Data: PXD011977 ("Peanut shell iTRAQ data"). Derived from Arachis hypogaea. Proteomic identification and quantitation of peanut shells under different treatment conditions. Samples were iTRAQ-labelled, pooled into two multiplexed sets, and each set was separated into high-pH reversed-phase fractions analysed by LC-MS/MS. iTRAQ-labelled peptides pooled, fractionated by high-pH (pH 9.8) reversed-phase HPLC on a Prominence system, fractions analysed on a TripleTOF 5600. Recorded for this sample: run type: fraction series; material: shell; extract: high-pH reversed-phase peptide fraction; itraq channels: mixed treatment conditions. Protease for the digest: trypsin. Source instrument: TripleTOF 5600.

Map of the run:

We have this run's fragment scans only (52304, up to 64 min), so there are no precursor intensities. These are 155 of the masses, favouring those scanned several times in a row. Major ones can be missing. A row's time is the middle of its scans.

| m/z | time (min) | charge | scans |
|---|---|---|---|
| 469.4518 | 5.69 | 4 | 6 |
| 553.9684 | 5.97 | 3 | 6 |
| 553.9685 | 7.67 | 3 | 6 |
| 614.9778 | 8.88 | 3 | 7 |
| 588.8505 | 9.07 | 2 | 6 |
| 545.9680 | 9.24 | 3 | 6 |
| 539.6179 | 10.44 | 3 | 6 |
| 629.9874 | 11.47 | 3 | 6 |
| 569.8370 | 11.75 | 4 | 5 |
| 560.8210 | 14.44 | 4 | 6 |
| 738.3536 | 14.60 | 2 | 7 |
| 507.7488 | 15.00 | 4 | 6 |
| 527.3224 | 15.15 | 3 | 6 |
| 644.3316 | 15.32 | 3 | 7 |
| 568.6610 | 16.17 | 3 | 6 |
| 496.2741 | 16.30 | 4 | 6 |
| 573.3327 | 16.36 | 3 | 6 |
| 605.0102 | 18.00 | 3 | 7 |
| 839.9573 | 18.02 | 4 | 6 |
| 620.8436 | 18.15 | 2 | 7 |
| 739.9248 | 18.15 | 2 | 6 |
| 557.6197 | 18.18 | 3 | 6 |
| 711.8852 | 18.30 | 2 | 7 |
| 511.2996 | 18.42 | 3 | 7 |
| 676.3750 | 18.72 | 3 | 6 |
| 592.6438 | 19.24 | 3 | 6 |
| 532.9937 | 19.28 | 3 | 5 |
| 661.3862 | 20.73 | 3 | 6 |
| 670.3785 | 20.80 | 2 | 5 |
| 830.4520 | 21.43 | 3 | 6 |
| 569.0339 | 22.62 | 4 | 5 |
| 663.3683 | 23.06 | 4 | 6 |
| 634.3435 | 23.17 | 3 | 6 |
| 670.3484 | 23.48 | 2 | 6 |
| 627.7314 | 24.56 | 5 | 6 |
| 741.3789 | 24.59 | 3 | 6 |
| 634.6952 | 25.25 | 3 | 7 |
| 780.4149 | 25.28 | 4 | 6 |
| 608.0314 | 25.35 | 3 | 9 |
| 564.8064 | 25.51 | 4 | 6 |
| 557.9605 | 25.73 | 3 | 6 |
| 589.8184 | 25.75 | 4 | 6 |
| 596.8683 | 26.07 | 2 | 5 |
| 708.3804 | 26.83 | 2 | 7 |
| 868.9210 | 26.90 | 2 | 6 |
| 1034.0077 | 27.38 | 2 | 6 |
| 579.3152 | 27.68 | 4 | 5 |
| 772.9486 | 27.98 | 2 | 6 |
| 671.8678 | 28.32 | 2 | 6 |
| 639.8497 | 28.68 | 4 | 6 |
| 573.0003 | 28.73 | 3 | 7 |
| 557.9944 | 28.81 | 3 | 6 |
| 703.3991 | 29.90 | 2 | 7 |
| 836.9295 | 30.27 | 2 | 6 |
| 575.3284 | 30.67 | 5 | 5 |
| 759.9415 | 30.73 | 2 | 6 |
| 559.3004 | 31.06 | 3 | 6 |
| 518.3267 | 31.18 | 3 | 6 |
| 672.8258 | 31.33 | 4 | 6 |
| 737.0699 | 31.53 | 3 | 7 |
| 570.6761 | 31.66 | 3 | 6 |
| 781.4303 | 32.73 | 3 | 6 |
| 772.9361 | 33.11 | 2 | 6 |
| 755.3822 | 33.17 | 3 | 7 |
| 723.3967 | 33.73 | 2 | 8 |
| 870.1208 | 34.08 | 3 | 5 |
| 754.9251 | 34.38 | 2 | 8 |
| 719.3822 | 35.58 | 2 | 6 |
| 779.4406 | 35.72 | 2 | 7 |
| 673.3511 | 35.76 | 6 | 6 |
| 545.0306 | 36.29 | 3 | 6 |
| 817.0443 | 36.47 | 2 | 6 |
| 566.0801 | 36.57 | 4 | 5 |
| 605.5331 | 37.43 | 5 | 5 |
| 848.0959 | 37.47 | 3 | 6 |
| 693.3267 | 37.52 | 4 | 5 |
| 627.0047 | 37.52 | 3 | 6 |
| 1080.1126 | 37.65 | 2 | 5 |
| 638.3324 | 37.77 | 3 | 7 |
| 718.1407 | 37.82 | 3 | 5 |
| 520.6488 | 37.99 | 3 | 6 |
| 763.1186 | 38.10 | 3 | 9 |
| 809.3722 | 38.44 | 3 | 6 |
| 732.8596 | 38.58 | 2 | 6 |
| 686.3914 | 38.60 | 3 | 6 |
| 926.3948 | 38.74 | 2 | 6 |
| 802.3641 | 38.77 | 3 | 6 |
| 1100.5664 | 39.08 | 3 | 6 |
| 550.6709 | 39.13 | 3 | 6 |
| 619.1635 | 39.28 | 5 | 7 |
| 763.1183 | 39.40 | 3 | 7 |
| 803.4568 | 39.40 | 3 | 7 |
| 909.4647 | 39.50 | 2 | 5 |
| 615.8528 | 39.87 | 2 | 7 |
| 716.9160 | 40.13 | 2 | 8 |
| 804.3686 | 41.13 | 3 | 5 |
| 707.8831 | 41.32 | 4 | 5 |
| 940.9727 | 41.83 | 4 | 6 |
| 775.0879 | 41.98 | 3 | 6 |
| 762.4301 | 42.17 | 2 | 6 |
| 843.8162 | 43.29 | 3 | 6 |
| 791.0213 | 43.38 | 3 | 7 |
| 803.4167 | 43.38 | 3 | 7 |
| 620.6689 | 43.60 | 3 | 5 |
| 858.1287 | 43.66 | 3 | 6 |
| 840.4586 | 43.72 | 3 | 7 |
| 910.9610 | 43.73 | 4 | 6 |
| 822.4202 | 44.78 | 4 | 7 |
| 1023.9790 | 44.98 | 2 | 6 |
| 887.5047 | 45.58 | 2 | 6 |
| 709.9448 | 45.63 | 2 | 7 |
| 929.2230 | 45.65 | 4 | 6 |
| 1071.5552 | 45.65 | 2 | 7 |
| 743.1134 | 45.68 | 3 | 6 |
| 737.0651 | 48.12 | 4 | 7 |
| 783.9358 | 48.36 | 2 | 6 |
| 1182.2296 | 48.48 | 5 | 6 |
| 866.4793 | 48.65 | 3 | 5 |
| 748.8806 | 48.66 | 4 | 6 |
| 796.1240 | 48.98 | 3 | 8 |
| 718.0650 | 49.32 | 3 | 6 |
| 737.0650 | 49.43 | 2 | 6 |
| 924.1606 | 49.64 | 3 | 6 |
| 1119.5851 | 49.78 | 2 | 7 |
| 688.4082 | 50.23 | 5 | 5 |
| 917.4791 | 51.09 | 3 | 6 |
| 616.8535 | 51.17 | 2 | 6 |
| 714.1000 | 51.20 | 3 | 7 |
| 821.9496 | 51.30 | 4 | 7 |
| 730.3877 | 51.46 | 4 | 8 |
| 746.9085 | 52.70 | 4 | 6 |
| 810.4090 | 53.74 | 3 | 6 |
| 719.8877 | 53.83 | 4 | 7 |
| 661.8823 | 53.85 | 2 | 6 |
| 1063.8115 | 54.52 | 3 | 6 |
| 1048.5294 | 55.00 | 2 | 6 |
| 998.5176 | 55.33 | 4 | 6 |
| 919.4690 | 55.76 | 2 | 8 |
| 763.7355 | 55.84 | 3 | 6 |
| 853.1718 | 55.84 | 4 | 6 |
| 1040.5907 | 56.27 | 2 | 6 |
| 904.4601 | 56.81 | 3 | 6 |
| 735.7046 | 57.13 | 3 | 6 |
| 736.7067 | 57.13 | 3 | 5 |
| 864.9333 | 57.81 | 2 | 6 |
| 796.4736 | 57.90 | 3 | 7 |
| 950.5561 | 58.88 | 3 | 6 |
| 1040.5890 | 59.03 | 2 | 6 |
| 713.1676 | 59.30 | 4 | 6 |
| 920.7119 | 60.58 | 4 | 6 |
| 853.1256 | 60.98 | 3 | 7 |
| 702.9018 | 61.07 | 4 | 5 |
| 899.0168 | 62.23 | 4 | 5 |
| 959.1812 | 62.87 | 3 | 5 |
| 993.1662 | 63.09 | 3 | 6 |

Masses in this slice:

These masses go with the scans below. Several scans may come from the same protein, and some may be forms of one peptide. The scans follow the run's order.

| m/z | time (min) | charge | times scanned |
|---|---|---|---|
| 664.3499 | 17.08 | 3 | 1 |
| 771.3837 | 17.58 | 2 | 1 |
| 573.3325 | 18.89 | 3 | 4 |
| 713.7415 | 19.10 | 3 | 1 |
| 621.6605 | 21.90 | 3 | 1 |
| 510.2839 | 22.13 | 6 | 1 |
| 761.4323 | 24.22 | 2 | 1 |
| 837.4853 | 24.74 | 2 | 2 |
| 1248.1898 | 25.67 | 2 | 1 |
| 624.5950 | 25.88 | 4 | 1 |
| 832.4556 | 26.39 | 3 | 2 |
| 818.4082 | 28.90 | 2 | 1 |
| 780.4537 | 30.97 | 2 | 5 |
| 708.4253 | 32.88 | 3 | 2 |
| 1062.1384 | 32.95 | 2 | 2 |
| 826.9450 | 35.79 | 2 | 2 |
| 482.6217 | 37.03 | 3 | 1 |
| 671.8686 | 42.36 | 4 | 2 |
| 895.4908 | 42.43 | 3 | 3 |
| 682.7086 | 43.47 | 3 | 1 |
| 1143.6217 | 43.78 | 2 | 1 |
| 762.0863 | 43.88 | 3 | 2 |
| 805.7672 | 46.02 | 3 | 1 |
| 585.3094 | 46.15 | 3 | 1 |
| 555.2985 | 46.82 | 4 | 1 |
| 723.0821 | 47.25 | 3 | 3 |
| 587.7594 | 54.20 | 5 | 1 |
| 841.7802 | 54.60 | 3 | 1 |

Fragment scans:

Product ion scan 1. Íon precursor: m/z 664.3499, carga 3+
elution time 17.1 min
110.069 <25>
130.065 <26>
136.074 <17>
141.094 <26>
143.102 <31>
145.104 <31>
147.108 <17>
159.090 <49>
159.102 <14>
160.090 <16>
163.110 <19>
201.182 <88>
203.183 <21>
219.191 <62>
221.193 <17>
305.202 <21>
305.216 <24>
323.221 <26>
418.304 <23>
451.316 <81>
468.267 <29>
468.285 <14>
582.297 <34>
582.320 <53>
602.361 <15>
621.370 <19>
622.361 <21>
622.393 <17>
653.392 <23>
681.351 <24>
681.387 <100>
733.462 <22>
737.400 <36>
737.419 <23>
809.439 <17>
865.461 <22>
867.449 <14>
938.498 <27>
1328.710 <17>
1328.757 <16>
Potential peptides:
1) (itraq8)-YNVWASTQN(deam)GNK(itraq8)	0.95
What each peak is:
| m/z | ion |
|---|---|
| 451.32 | y1 |
| 622.39 | y3 |
| 737.42 | y4 |
| 865.46 | y5 |
| 468.29 | b1 |
| 582.32 | b2 |
| 681.39 | b3 |
| 867.45 | b4 |
| 938.50 | b5 |
| 653.39 | a3 |
| 136.07 | immonium Y |
| 159.09 | immonium W |

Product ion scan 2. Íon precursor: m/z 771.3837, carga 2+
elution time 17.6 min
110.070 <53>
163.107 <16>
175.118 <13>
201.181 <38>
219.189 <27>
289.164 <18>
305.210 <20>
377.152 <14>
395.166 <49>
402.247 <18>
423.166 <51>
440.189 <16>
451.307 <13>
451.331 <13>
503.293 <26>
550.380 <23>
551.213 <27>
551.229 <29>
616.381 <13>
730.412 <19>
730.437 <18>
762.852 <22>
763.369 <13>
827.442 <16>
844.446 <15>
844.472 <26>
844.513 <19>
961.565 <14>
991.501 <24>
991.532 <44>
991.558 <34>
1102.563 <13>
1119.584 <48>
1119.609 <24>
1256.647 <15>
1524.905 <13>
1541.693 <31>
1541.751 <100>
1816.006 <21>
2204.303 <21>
Potential peptides:
1) (ac)-ADGHQFNNITLGGR	0.90
What each peak is:
| m/z | ion |
|---|---|
| 175.12 | y1 |
| 289.16 | y3 |
| 402.25 | y4 |
| 503.29 | y5 |
| 616.38 | y6 |
| 730.41 | y7 |
| 844.47 | y8 |
| 991.53 | y9 |
| 1119.58 | y10 |
| 1256.65 | y11 |
| 423.17 | b4 |
| 551.21 | b5 |
| 827.44 | y8-NH3 |
| 1102.56 | y10-NH3 |
| 395.17 | a4 |
| 762.85 | precursor-NH3^2+ |
| 1541.75 | precursor |
| 110.07 | immonium H |

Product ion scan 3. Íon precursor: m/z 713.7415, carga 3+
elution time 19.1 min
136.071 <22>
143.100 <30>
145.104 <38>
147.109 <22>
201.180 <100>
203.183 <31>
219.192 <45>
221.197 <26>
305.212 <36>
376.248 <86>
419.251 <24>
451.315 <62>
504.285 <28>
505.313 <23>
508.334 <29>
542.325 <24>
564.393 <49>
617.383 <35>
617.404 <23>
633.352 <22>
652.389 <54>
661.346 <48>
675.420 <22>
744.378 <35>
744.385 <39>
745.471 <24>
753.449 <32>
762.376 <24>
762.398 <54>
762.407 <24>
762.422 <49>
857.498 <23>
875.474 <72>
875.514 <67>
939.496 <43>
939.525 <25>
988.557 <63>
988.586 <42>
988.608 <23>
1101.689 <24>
Potential peptides:
1) (itraq8)-NNQTLILVGETGSGK(itraq8)	0.99
What each peak is:
| m/z | ion |
|---|---|
| 451.32 | y1 |
| 508.33 | y2 |
| 652.39 | y4 |
| 753.45 | y5 |
| 939.50 | y7 |
| 419.25 | b1 |
| 661.35 | b3 |
| 762.41 | b4 |
| 875.47 | b5 |
| 988.59 | b6 |
| 744.39 | b4-H2O |
| 505.31 | a2 |
| 633.35 | a3 |
| 305.21 | cleaved tag |

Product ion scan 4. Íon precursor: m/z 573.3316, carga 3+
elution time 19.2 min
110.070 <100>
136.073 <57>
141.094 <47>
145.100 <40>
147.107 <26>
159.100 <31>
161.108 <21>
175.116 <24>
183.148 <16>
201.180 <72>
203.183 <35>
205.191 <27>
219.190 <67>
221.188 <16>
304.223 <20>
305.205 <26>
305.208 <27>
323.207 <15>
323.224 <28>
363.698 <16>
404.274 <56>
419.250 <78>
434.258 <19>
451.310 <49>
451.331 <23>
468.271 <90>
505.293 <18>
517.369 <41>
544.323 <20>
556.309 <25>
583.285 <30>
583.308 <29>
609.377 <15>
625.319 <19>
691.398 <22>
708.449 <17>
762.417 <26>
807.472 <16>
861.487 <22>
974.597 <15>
Potential peptides:
1) (itraq8)-NHSTIVAFAIGQR	0.85
What each peak is:
| m/z | ion |
|---|---|
| 175.12 | y1 |
| 544.32 | y5 |
| 691.40 | y6 |
| 762.42 | y7 |
| 861.49 | y8 |
| 974.60 | y9 |
| 419.25 | b1 |
| 556.31 | b2 |
| 625.32 | b3-H2O |
| 363.70 | b4-H2O^2+ |
| 505.29 | b7-H2O^2+ |
| 110.07 | immonium H |
| 305.21 | cleaved tag |

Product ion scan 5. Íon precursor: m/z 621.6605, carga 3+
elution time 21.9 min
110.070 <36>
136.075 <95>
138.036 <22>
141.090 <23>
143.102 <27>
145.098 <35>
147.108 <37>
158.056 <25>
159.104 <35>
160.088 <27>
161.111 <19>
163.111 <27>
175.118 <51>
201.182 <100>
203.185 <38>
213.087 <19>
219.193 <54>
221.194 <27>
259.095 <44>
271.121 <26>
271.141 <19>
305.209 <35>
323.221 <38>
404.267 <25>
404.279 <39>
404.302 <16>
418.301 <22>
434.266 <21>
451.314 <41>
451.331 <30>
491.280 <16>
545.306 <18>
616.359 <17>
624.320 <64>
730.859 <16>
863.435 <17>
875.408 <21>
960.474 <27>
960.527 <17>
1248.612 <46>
Potential peptides:
1) (itraq8)-VPDMRPTMEEVVR	0.90
What each peak is:
| m/z | ion |
|---|---|
| 175.12 | y1 |
| 863.44 | y7 |
| 960.47 | y8 |
| 624.32 | y10^2+ |
| 404.28 | b1 |
| 616.36 | b3 |
| 305.21 | cleaved tag |

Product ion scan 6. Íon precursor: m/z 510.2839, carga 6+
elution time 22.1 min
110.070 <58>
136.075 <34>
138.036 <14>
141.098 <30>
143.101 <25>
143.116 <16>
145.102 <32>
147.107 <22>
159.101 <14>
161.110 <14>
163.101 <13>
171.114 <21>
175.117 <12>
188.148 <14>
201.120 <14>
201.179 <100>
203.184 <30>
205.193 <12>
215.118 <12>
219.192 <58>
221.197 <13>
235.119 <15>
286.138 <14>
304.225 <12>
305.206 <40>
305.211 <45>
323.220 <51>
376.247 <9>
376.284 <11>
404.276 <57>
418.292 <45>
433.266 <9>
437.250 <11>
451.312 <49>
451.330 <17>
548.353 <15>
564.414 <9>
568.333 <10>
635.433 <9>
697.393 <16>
Potential peptides: no confident match

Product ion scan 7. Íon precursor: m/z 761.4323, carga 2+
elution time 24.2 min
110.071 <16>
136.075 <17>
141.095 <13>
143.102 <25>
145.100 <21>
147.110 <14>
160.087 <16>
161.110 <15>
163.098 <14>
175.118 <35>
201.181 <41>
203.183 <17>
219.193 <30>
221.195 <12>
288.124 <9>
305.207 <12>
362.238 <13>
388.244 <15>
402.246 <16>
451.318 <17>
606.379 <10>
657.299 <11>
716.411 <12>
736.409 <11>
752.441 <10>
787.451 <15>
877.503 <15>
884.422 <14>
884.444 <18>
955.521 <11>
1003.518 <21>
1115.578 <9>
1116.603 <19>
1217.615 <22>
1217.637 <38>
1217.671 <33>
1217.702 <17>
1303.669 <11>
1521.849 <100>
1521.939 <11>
Potential peptides:
1) (itraq8)-TISEAIAAATGGR	0.80
2) (itraq8)-TLSEAALENLR as its M+1 isotope	0.05
What each peak is for the first candidate:
| m/z | ion |
|---|---|
| 175.12 | y1 |
| 716.41 | y8 |
| 787.45 | y9 |
| 1003.52 | y11 |
| 1116.60 | y12 |
| 606.38 | b3 |
| 1521.85 | precursor |

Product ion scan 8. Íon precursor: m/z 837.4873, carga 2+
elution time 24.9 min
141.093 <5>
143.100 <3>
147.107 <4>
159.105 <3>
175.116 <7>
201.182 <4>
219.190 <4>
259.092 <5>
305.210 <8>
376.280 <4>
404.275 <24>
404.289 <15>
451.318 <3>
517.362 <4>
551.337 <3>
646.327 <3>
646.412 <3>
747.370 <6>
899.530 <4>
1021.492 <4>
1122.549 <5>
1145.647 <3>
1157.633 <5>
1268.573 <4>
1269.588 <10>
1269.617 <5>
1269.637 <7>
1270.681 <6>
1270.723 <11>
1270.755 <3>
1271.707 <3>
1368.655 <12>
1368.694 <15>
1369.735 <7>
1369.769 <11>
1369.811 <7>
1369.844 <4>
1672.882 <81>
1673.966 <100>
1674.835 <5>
Potential peptides:
1) (itraq8)-VLEESSPVLVAAR	0.90
What each peak is:
| m/z | ion |
|---|---|
| 175.12 | y1 |
| 899.53 | y9 |
| 1157.63 | y11 |
| 1270.68 | y12 |
| 404.28 | b1 |
| 517.36 | b2 |
| 646.41 | b3 |
| 1145.65 | b8 |
| 376.28 | a1 |
| 1673.97 | precursor |
| 305.21 | cleaved tag |

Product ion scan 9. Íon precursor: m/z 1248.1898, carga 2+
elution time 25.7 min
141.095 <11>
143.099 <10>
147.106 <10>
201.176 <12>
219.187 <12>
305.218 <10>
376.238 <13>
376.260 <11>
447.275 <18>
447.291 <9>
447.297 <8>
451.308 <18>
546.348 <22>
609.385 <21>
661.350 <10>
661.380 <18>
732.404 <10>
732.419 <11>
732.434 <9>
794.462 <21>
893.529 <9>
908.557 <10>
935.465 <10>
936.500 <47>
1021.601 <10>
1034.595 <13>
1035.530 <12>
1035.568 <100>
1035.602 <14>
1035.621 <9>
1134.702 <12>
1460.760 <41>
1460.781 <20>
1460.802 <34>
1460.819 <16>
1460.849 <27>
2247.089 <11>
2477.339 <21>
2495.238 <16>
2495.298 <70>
Potential peptides:
1) (itraq8)-AAVDAGFVPNDLQVGQTGK(itraq8)	0.99
What each peak is:
| m/z | ion |
|---|---|
| 609.39 | y3 |
| 794.46 | y5 |
| 893.53 | y6 |
| 1021.60 | y7 |
| 1460.80 | y11 |
| 447.29 | b2 |
| 546.35 | b3 |
| 661.38 | b4 |
| 732.42 | b5 |
| 936.50 | b7 |
| 1035.57 | b8 |

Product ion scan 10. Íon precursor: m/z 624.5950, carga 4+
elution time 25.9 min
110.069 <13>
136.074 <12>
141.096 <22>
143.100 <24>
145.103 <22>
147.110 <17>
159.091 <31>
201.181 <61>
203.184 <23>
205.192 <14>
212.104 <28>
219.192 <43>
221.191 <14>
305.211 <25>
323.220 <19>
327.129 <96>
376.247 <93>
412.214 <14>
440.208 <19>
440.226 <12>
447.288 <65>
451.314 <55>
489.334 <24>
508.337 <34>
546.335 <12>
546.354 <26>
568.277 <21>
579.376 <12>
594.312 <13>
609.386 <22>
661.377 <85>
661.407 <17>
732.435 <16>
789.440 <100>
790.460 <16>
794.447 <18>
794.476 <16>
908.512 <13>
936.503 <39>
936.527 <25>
Same neutral mass as scan 9, in a different charge state and at about the same time. Recurring here: that scan's b2, b3, b4, b7, y3 and y5.
Potential peptides:
1) (itraq8)-AAVDAGFVPNDLQVGQTGK(itraq8)	0.99
What each peak is:
| m/z | ion |
|---|---|
| 451.31 | y1 |
| 508.34 | y2 |
| 609.39 | y3 |
| 794.48 | y5 |
| 376.25 | b1 |
| 447.29 | b2 |
| 546.35 | b3 |
| 661.38 | b4 |
| 789.44 | b6 |
| 936.50 | b7 |
| 908.51 | a7 |
| 212.10 | int. PN |
| 327.13 | int. PND |
| 305.21 | cleaved tag |

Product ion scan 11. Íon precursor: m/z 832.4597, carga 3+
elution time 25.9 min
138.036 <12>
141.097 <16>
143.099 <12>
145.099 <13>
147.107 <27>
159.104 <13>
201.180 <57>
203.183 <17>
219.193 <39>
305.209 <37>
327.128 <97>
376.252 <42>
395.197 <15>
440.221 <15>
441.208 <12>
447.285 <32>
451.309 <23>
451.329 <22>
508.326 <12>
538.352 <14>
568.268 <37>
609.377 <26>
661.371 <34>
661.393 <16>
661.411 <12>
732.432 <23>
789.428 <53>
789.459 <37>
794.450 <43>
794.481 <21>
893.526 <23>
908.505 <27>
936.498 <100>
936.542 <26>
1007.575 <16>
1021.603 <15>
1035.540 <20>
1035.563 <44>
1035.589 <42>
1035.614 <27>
The same neutral mass as scan 10, at another charge and at about the same time. The peaks in common include that scan's b1, b2, b4, b6, b7, y3 and y5.
Potential peptides:
1) (itraq8)-AAVDAGFVPNDLQVGQTGK(itraq8)	0.99
What each peak is:
| m/z | ion |
|---|---|
| 609.38 | y3 |
| 794.48 | y5 |
| 893.53 | y6 |
| 1021.60 | y7 |
| 376.25 | b1 |
| 447.29 | b2 |
| 661.39 | b4 |
| 732.43 | b5 |
| 789.43 | b6 |
| 936.50 | b7 |
| 1035.59 | b8 |

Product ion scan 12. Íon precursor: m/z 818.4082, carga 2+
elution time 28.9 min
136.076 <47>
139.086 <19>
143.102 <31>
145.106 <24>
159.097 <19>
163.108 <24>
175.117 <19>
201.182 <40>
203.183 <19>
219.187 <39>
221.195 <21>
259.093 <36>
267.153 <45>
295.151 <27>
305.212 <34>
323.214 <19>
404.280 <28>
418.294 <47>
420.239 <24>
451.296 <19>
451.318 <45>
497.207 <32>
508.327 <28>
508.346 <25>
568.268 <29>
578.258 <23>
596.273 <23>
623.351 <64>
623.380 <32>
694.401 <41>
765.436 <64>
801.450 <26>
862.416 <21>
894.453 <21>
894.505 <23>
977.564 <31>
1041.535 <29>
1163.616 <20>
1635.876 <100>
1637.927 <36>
Potential peptides: unassigned

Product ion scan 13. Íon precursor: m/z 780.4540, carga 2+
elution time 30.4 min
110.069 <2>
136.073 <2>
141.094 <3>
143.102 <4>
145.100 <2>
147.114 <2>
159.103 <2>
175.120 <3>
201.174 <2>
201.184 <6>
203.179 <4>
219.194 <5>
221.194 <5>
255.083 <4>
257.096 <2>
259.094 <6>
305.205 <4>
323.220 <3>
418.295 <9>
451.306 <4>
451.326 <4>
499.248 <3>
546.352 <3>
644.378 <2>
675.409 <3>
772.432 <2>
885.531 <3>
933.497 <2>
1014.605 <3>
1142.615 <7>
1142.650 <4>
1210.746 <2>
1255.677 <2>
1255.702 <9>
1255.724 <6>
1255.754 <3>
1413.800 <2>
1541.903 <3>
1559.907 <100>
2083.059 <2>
Potential peptides:
1) (itraq8)-IQELQVELQR	0.90
What each peak is:
| m/z | ion |
|---|---|
| 175.12 | y1 |
| 644.38 | y5 |
| 772.43 | y6 |
| 885.53 | y7 |
| 1142.62 | y9 |
| 418.30 | b1 |
| 546.35 | b2 |
| 675.41 | b3 |
| 1559.91 | precursor |

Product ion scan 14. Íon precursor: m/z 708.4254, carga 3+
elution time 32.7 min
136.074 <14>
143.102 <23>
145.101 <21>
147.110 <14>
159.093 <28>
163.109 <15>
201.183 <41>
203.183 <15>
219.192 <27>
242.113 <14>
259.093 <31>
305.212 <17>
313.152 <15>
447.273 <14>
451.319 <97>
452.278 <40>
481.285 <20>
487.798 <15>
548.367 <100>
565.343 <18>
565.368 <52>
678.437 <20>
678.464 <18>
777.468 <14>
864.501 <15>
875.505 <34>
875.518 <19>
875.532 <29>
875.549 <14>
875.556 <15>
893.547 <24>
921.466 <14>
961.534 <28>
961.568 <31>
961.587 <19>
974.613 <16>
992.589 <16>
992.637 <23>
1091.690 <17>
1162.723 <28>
Potential peptides:
1) (itraq8)-FLLQSVVAPSGATPK(itraq8)	0.99
What each peak is:
| m/z | ion |
|---|---|
| 451.32 | y1 |
| 548.37 | y2 |
| 777.47 | y5 |
| 864.50 | y6 |
| 961.57 | y7 |
| 481.29 | y7^2+ |
| 452.28 | b1 |
| 565.37 | b2 |
| 678.44 | b3 |
| 893.55 | b5 |
| 992.59 | b6 |
| 1091.69 | b7 |
| 1162.72 | b8 |
| 875.53 | b5-H2O |
| 974.61 | b6-H2O |
| 242.11 | int. PSG |
| 313.15 | int. APSG |
| 305.21 | cleaved tag |

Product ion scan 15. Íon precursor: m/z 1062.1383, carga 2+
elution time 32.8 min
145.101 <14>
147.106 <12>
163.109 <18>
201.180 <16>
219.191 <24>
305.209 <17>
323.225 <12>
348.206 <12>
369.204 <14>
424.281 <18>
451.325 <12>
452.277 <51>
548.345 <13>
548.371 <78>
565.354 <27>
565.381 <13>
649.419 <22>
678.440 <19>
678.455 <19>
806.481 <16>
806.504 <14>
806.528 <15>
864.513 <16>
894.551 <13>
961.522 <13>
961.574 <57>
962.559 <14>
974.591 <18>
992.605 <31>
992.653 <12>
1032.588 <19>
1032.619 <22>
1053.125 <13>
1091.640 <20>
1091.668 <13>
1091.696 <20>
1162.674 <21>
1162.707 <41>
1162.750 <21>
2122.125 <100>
Same neutral mass as scan 14, in a different charge state and at about the same time. Shared peaks include scan 14's b2, b6, b7, b8, y1, y2, y6 and y7.
Potential peptides:
1) (itraq8)-FLLQSVVAPSGATPK(itraq8)	0.99
What each peak is:
| m/z | ion |
|---|---|
| 451.33 | y1 |
| 548.37 | y2 |
| 649.42 | y3 |
| 864.51 | y6 |
| 961.57 | y7 |
| 1032.59 | y8 |
| 452.28 | b1 |
| 565.35 | b2 |
| 678.46 | b3 |
| 806.50 | b4 |
| 992.61 | b6 |
| 1091.67 | b7 |
| 1162.71 | b8 |
| 974.59 | b6-H2O |
| 424.28 | a1 |
| 1053.13 | precursor-H2O^2+ |

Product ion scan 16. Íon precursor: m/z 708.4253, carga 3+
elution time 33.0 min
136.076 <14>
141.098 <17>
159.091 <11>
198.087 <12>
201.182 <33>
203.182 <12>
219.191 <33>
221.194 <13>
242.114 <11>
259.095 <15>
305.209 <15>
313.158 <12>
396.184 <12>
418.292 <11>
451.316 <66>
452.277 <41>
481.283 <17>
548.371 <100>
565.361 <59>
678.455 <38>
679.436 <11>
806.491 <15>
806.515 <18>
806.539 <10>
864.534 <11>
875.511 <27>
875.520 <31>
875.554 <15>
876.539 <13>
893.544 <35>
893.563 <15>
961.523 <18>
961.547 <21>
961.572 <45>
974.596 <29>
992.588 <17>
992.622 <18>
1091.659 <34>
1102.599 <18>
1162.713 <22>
Same precursor as scan 14 and at about the same time. Shared peaks include that scan's b1, b2, b5, b8, y1, y2, y7 and y7^2+.
Potential peptides:
1) (itraq8)-FLLQSVVAPSGATPK(itraq8)	0.99
What each peak is:
| m/z | ion |
|---|---|
| 451.32 | y1 |
| 548.37 | y2 |
| 961.57 | y7 |
| 481.28 | y7^2+ |
| 452.28 | b1 |
| 565.36 | b2 |
| 678.46 | b3 |
| 806.52 | b4 |
| 893.54 | b5 |
| 992.62 | b6 |
| 1091.66 | b7 |
| 1162.71 | b8 |
| 875.52 | b5-H2O |
| 974.60 | b6-H2O |
| 242.11 | int. PSG |

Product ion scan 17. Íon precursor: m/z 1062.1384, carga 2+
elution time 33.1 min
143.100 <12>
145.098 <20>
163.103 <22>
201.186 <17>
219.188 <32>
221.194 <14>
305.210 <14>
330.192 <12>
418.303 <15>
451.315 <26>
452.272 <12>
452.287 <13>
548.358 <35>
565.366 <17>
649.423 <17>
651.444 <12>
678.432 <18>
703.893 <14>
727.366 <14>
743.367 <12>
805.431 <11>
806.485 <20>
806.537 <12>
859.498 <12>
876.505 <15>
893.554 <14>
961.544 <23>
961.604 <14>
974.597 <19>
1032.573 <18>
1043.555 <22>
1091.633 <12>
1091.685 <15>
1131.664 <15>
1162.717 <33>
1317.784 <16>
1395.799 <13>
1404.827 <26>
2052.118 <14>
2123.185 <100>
The same precursor as scan 15 and at about the same time. The peaks in common include that scan's b1, b2, b7, b8, y1 and y3.
Potential peptides:
1) (itraq8)-FLLQSVVAPSGATPK(itraq8)	0.99
What each peak is:
| m/z | ion |
|---|---|
| 451.32 | y1 |
| 649.42 | y3 |
| 961.54 | y7 |
| 1131.66 | y9 |
| 1317.78 | y11 |
| 452.29 | b1 |
| 565.37 | b2 |
| 893.55 | b5 |
| 1091.69 | b7 |
| 1162.72 | b8 |
| 876.51 | b5-NH3 |
| 974.60 | b6-H2O |

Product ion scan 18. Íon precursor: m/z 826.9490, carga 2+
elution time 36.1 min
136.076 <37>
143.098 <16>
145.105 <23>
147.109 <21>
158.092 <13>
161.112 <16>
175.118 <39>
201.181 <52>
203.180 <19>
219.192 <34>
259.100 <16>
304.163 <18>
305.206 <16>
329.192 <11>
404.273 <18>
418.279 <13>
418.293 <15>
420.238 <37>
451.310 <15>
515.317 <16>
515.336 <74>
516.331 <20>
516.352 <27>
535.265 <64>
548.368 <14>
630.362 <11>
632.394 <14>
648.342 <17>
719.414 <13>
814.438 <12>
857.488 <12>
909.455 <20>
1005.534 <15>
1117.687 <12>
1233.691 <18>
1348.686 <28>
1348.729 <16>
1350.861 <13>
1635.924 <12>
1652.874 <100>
Potential peptides:
1) (itraq8)-DDLFNIN(deam)AGIVR as its M+1 isotope	0.90
What each peak is:
| m/z | ion |
|---|---|
| 175.12 | y1 |
| 515.34 | y5 |
| 630.36 | y6 |
| 857.49 | y8 |
| 420.24 | b1 |
| 535.27 | b2 |
| 648.34 | b3 |
| 909.46 | b5 |
| 158.09 | y1-NH3 |
| 1005.53 | b6-NH3 |

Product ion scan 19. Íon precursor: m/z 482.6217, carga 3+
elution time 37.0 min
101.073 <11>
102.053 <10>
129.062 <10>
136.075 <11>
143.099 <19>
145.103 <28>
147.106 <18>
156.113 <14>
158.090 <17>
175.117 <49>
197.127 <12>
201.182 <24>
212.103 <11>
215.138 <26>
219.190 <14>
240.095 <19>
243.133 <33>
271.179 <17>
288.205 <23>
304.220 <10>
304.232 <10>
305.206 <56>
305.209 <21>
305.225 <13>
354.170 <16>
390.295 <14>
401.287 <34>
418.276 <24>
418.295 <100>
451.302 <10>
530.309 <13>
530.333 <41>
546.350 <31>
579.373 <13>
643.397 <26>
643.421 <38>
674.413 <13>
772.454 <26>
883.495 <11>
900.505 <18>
Potential peptides:
1) (itraq8)-LQQELELLR	0.99
What each peak is:
| m/z | ion |
|---|---|
| 175.12 | y1 |
| 288.21 | y2 |
| 401.29 | y3 |
| 530.33 | y4 |
| 643.42 | y5 |
| 772.45 | y6 |
| 900.51 | y7 |
| 418.30 | b1 |
| 546.35 | b2 |
| 674.41 | b3 |
| 158.09 | y1-NH3 |
| 271.18 | y2-NH3 |
| 883.50 | y7-NH3 |
| 390.30 | a1 |
| 215.14 | int. EL-CO |
| 243.13 | int. EL |
| 102.05 | immonium E |
| 305.21 | cleaved tag |

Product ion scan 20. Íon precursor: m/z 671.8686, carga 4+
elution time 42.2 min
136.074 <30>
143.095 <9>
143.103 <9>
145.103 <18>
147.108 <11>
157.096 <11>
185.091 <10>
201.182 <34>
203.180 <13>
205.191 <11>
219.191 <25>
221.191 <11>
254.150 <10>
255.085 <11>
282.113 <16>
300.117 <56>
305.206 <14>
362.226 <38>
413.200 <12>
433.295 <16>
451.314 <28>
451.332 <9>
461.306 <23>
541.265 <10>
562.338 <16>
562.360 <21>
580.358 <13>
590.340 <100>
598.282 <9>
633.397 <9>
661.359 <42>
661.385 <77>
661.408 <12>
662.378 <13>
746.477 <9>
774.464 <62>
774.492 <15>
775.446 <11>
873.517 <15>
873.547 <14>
Potential peptides:
1) (itraq8)-GVEALVPSDLQGLTEYEQK(itraq8)	0.90
What each peak is:
| m/z | ion |
|---|---|
| 451.31 | y1 |
| 461.31 | b2 |
| 590.34 | b3 |
| 661.39 | b4 |
| 774.46 | b5 |
| 873.55 | b6 |
| 562.36 | a3 |
| 746.48 | a5 |
| 157.10 | int. PS-CO |
| 185.09 | int. PS |
| 300.12 | int. PSD |
| 413.20 | int. PSDL |
| 541.27 | int. PSDLQ |
| 598.28 | int. PSDLQG |
| 136.07 | immonium Y |

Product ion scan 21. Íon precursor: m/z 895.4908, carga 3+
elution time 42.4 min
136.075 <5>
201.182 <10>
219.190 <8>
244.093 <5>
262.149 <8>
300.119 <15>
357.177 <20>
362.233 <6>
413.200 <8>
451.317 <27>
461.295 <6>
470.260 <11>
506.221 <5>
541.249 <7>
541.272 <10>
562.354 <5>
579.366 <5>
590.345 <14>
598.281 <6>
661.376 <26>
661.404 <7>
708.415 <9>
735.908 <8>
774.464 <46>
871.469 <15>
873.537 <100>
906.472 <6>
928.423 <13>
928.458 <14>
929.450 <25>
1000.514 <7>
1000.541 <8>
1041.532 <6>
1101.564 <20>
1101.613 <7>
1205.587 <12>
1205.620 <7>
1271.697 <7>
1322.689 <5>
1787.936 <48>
The same neutral mass as scan 20, at another charge and at about the same time. Shared peaks include scan 20's b2, b3, b4, b5, b6 and y1.
Potential peptides:
1) (itraq8)-GVEALVPSDLQGLTEYEQK(itraq8)	0.99
What each peak is:
| m/z | ion |
|---|---|
| 451.32 | y1 |
| 579.37 | y2 |
| 708.42 | y3 |
| 871.47 | y4 |
| 1000.51 | y5 |
| 1101.56 | y6 |
| 1271.70 | y8 |
| 906.47 | y13^2+ |
| 362.23 | b1 |
| 461.30 | b2 |
| 590.35 | b3 |
| 661.38 | b4 |
| 774.46 | b5 |
| 873.54 | b6 |
| 562.35 | a3 |
| 300.12 | int. PSD |
| 357.18 | int. DLQ |
| 413.20 | int. PSDL |
| 598.28 | int. PSDLQG |
| 136.08 | immonium Y |

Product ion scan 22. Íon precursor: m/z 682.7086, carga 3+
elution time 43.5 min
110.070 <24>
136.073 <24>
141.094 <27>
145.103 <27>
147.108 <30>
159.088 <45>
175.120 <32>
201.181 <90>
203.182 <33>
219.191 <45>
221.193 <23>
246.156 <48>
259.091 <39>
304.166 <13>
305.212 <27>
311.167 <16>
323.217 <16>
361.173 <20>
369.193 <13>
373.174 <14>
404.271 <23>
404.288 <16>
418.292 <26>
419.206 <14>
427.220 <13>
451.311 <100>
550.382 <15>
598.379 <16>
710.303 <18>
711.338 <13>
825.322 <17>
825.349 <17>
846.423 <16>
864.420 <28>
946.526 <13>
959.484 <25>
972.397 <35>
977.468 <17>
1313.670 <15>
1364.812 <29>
Potential peptides:
1) (itraq8)-VSINLPDNEISLANSR	0.60
What each peak is:
| m/z | ion |
|---|---|
| 175.12 | y1 |
| 404.29 | b1 |
| 305.21 | cleaved tag |

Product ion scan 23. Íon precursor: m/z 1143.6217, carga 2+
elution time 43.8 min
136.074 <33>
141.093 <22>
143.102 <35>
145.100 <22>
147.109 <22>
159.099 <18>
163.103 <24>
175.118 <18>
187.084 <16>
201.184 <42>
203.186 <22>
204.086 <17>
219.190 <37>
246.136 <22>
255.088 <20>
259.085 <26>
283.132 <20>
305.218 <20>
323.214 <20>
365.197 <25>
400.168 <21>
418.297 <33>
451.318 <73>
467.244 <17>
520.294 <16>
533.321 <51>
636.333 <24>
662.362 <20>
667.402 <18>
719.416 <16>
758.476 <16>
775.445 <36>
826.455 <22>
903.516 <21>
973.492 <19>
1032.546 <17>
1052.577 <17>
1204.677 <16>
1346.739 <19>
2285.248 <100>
Potential peptides:
1) (itraq8)-IDELQESLNSAISEK(itraq8) as its M+2 isotope	0.95
What each peak is:
| m/z | ion |
|---|---|
| 451.32 | y1 |
| 667.40 | y3 |
| 1052.58 | y7 |
| 418.30 | b1 |
| 533.32 | b2 |
| 662.36 | b3 |
| 775.45 | b4 |
| 903.52 | b5 |
| 1032.55 | b6 |

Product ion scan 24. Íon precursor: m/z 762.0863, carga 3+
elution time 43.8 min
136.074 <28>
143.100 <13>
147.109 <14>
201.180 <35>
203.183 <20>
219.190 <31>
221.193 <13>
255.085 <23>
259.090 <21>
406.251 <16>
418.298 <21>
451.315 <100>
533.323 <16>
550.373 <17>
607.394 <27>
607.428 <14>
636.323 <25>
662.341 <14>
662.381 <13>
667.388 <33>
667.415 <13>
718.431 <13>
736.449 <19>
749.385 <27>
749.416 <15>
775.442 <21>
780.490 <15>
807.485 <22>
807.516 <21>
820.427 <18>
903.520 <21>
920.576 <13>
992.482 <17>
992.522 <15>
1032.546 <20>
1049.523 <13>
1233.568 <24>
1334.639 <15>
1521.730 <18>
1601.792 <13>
Potential peptides:
1) (itraq8)-IDELQESLNSAISEK(itraq8)	0.99
What each peak is:
| m/z | ion |
|---|---|
| 451.32 | y1 |
| 667.39 | y3 |
| 780.49 | y4 |
| 418.30 | b1 |
| 533.32 | b2 |
| 775.44 | b4 |
| 903.52 | b5 |
| 1032.55 | b6 |

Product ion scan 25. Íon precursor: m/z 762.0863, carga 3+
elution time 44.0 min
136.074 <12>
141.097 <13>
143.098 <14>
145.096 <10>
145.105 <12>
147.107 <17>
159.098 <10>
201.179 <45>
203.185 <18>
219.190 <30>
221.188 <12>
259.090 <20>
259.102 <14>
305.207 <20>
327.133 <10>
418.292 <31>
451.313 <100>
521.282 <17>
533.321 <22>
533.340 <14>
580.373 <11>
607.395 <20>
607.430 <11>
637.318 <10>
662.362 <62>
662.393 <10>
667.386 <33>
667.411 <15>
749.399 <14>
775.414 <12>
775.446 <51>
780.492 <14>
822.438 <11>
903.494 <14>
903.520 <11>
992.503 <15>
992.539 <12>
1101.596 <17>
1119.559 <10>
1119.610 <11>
Same precursor as scan 24 and at about the same time. Recurring here: scan 24's b1, b2, b4, b5, y1, y3 and y4.
Potential peptides:
1) (itraq8)-IDELQESLNSAISEK(itraq8)	0.99
What each peak is:
| m/z | ion |
|---|---|
| 451.31 | y1 |
| 667.39 | y3 |
| 780.49 | y4 |
| 418.29 | b1 |
| 533.32 | b2 |
| 662.36 | b3 |
| 775.45 | b4 |
| 903.52 | b5 |
| 1119.56 | b7 |

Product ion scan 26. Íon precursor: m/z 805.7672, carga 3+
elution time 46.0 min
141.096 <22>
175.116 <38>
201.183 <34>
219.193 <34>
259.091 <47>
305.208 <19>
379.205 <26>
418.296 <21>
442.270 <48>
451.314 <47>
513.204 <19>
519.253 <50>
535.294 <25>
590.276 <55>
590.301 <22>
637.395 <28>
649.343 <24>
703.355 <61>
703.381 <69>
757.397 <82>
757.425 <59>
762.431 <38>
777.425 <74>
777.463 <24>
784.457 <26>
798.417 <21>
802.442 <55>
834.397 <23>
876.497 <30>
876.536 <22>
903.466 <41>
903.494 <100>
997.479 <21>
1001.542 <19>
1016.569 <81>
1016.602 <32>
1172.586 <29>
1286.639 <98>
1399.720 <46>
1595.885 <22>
Potential peptides:
1) (itraq8)-HLSDPFGNNLLTVIAGSAER	0.99
What each peak is:
| m/z | ion |
|---|---|
| 175.12 | y1 |
| 519.25 | y5 |
| 590.30 | y6 |
| 703.38 | y7 |
| 802.44 | y8 |
| 903.49 | y9 |
| 1016.57 | y10 |
| 442.27 | b1 |
| 757.43 | b4 |
| 379.21 | b4^2+ |
| 1001.54 | b6 |
| 1172.59 | b8 |
| 1286.64 | b9 |
| 1399.72 | b10 |
| 798.42 | b12-H2O^2+ |

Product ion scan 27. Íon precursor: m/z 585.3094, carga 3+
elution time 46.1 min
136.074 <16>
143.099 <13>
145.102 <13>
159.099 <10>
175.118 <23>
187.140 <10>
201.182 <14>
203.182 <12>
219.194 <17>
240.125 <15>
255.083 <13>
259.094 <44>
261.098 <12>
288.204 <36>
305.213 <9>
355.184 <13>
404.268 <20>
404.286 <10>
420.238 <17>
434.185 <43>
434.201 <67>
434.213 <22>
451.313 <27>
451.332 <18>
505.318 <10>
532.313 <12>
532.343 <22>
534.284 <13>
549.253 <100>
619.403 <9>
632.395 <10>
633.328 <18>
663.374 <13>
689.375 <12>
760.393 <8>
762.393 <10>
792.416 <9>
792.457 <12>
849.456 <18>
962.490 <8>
Potential peptides:
1) (itraq8)-VQMEISEVMDIR	0.99
What each peak is:
| m/z | ion |
|---|---|
| 175.12 | y1 |
| 288.20 | y2 |
| 633.33 | y5 |
| 762.39 | y6 |
| 962.49 | y8 |
| 404.29 | b1 |
| 532.34 | b2 |
| 663.37 | b3 |
| 792.42 | b4 |
| 305.21 | cleaved tag |

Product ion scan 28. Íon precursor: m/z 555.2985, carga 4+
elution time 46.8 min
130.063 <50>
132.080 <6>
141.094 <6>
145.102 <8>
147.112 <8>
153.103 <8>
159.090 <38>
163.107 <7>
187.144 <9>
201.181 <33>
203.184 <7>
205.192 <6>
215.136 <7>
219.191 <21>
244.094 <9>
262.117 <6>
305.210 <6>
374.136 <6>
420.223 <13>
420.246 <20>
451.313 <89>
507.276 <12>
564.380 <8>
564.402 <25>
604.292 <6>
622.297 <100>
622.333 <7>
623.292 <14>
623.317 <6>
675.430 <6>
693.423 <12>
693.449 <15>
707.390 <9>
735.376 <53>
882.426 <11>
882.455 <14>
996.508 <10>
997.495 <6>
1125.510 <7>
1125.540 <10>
Potential peptides:
1) (itraq8)-DSDLFNEWTIELK(itraq8)	0.99
What each peak is:
| m/z | ion |
|---|---|
| 451.31 | y1 |
| 564.40 | y2 |
| 693.45 | y3 |
| 420.25 | b1 |
| 507.28 | b2 |
| 622.30 | b3 |
| 735.38 | b4 |
| 882.46 | b5 |
| 996.51 | b6 |
| 1125.54 | b7 |
| 675.43 | y3-H2O |
| 604.29 | b3-H2O |
| 707.39 | a4 |
| 244.09 | int. NE |
| 159.09 | immonium W |

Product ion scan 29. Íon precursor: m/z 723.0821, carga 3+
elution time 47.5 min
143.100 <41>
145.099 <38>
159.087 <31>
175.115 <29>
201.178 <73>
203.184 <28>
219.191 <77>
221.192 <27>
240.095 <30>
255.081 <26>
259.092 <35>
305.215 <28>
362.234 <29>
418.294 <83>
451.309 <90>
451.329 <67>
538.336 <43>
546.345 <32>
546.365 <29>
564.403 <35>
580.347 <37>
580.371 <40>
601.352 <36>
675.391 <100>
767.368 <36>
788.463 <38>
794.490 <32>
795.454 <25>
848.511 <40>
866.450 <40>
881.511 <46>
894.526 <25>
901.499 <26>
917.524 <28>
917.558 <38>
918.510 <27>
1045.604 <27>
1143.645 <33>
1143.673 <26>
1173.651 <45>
Potential peptides:
1) (itraq8)-IQELEQQISTLEK(itraq8)	0.99
What each peak is:
| m/z | ion |
|---|---|
| 580.37 | y2 |
| 794.49 | y4 |
| 881.51 | y5 |
| 418.29 | b1 |
| 546.37 | b2 |
| 675.39 | b3 |
| 917.52 | b5 |
| 1045.60 | b6 |
| 1173.65 | b7 |

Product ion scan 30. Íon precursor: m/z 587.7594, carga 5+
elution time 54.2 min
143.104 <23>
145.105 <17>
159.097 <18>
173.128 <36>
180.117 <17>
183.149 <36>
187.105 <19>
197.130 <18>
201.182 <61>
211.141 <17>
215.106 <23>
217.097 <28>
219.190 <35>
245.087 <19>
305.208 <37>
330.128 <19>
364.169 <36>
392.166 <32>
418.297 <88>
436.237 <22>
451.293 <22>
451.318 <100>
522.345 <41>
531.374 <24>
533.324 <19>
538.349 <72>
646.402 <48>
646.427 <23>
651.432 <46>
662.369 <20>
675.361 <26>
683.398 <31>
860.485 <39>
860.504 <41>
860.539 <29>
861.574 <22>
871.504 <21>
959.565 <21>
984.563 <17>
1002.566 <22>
Potential peptides:
1) (itraq8)-LIDVDVPVVGGHAGITILPLLSK(itraq8)	0.90
What each peak is:
| m/z | ion |
|---|---|
| 451.32 | y1 |
| 538.35 | y2 |
| 651.43 | y3 |
| 861.57 | y5 |
| 418.30 | b1 |
| 531.37 | b2 |
| 646.40 | b3 |
| 860.50 | b5 |
| 959.57 | b6 |
| 330.13 | int. DVD |

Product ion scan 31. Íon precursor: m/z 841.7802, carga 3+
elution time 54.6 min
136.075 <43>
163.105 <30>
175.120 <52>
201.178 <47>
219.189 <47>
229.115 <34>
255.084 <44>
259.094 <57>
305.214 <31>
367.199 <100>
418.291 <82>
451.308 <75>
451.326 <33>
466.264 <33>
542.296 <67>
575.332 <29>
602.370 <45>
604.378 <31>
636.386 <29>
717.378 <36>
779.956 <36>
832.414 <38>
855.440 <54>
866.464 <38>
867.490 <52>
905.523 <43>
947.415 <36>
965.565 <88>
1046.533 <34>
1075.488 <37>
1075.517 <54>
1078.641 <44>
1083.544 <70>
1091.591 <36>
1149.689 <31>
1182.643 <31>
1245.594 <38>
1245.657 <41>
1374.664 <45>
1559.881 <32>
Potential peptides:
1) (itraq8)-IYGLDVLAEGIQDDDVNITR	0.99
What each peak is:
| m/z | ion |
|---|---|
| 175.12 | y1 |
| 602.37 | y5 |
| 717.38 | y6 |
| 832.41 | y7 |
| 1075.49 | y9 |
| 1245.59 | y11 |
| 1374.66 | y12 |
| 418.29 | b1 |
| 965.57 | b6 |
| 1078.64 | b7 |
| 1149.69 | b8 |
| 1559.88 | b12-NH3 |
| 136.08 | immonium Y |
| 305.21 | cleaved tag |

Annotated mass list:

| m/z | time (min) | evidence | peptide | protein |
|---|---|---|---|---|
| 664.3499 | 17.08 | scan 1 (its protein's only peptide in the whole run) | (itraq8)-YNVWASTQN(deam)GNK(itraq8) | YTH domain-containing protein (A0A445DS24) (rests on one peptide) |
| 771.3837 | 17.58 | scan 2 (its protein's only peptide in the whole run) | (ac)-ADGHQFNNITLGGR | FACT complex subunit SSRP1 (A0A444X808) (rests on one peptide) |
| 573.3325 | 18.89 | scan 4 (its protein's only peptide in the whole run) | (itraq8)-NHSTIVAFAIGQR | Aspartyl aminopeptidase (A0A445ATI1) (rests on one peptide) |
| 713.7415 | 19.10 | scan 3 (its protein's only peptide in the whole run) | (itraq8)-NNQTLILVGETGSGK(itraq8) | RNA helicase (A0A444YA51) (rests on one peptide) |
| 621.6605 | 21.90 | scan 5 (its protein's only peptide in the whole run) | (itraq8)-VPDMRPTMEEVVR | Protein kinase domain-containing protein (A0A444YBR7) (rests on one peptide) |
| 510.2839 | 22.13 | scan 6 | unknown | - |
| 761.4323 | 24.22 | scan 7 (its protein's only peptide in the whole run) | (itraq8)-TISEAIAAATGGR (uncertain) | Pectinesterase (A0A445DVV0), if the peptide is right (rests on one peptide) |
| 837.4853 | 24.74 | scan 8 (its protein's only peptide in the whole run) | (itraq8)-VLEESSPVLVAAR | Plant UBX domain-containing protein (A0A444XPI5) (rests on one peptide) |
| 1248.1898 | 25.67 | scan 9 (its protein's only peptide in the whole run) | (itraq8)-AAVDAGFVPNDLQVGQTGK(itraq8) | Electron transfer flavoprotein subunit alpha (A0A445DZ72) (rests on one peptide) |
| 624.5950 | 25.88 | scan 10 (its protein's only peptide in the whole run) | (itraq8)-AAVDAGFVPNDLQVGQTGK(itraq8) | Electron transfer flavoprotein subunit alpha (A0A445DZ72) (rests on one peptide) |
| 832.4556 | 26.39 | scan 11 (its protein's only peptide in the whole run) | (itraq8)-AAVDAGFVPNDLQVGQTGK(itraq8) | Electron transfer flavoprotein subunit alpha (A0A445DZ72) (rests on one peptide) |
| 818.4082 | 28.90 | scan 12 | unknown | - |
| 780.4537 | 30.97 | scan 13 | (itraq8)-IQELQVELQR | WIT1/2 N-terminal helical bundle domain-containing protein (A0A445E2K3) |
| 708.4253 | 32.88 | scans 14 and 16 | (itraq8)-FLLQSVVAPSGATPK(itraq8) | MSP domain-containing protein (A0A445ALD8) |
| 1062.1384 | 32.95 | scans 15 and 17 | (itraq8)-FLLQSVVAPSGATPK(itraq8) | MSP domain-containing protein (A0A445ALD8) |
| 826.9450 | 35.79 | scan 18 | (itraq8)-DDLFNIN(deam)AGIVR as its M+1 isotope | malate dehydrogenase (A0A445EJG0) |
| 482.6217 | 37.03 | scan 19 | (itraq8)-LQQELELLR | MSP domain-containing protein (A0A445ALD8) |
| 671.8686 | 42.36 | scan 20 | (itraq8)-GVEALVPSDLQGLTEYEQK(itraq8) | malate dehydrogenase (A0A445EJG0) |
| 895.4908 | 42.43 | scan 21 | (itraq8)-GVEALVPSDLQGLTEYEQK(itraq8) | malate dehydrogenase (A0A445EJG0) |
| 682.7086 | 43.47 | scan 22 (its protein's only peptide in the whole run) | (itraq8)-VSINLPDNEISLANSR (uncertain) | Endonuclease/exonuclease/phosphatase domain-containing protein (A0A445DK00), if the peptide is right (rests on one peptide) |
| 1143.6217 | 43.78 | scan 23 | (itraq8)-IDELQESLNSAISEK(itraq8) as its M+2 isotope | WIT1/2 N-terminal helical bundle domain-containing protein (A0A445E2K3) |
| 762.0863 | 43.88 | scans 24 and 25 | (itraq8)-IDELQESLNSAISEK(itraq8) | WIT1/2 N-terminal helical bundle domain-containing protein (A0A445E2K3) |
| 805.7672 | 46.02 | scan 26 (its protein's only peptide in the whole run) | (itraq8)-HLSDPFGNNLLTVIAGSAER | Chlorophyll a-b binding protein, chloroplastic (A0A444YY35) (rests on one peptide) |
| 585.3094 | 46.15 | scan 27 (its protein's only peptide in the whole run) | (itraq8)-VQMEISEVMDIR | MHD1 domain-containing protein (A0A444XZA6) (rests on one peptide) |
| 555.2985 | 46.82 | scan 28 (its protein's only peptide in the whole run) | (itraq8)-DSDLFNEWTIELK(itraq8) | Aspartate aminotransferase (A0A445B4C1) (rests on one peptide) |
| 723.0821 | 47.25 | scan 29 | (itraq8)-IQELEQQISTLEK(itraq8) | WIT1/2 N-terminal helical bundle domain-containing protein (A0A445E2K3) |
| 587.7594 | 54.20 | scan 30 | (itraq8)-LIDVDVPVVGGHAGITILPLLSK(itraq8) | malate dehydrogenase (A0A445EJG0) |
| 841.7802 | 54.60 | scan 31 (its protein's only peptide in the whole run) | (itraq8)-IYGLDVLAEGIQDDDVNITR | Arogenate dehydratase (A0A445AXN8) (rests on one peptide) |

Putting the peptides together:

- Scans 13, 23, 24, 25 and 29: 3 peptides of WIT1/2 N-terminal helical bundle domain-containing protein (Ahy_A03g016214, A0A445E2K3). These scans cover residues 85-94, 634-646 and 890-904 of its 1357 residues.
- Scans 14, 15, 16, 17 and 19: 2 peptides of MSP domain-containing protein (Ahy_B02g061606, A0A445ALD8). These scans cover residues 87-101 and 200-208 of its 240 residues.
- Scans 18, 20, 21 and 30: 3 peptides of malate dehydrogenase (Ahy_A01g000092, A0A445EJG0). These scans cover residues 180-191, 258-280 and 367-385 of its 412 residues.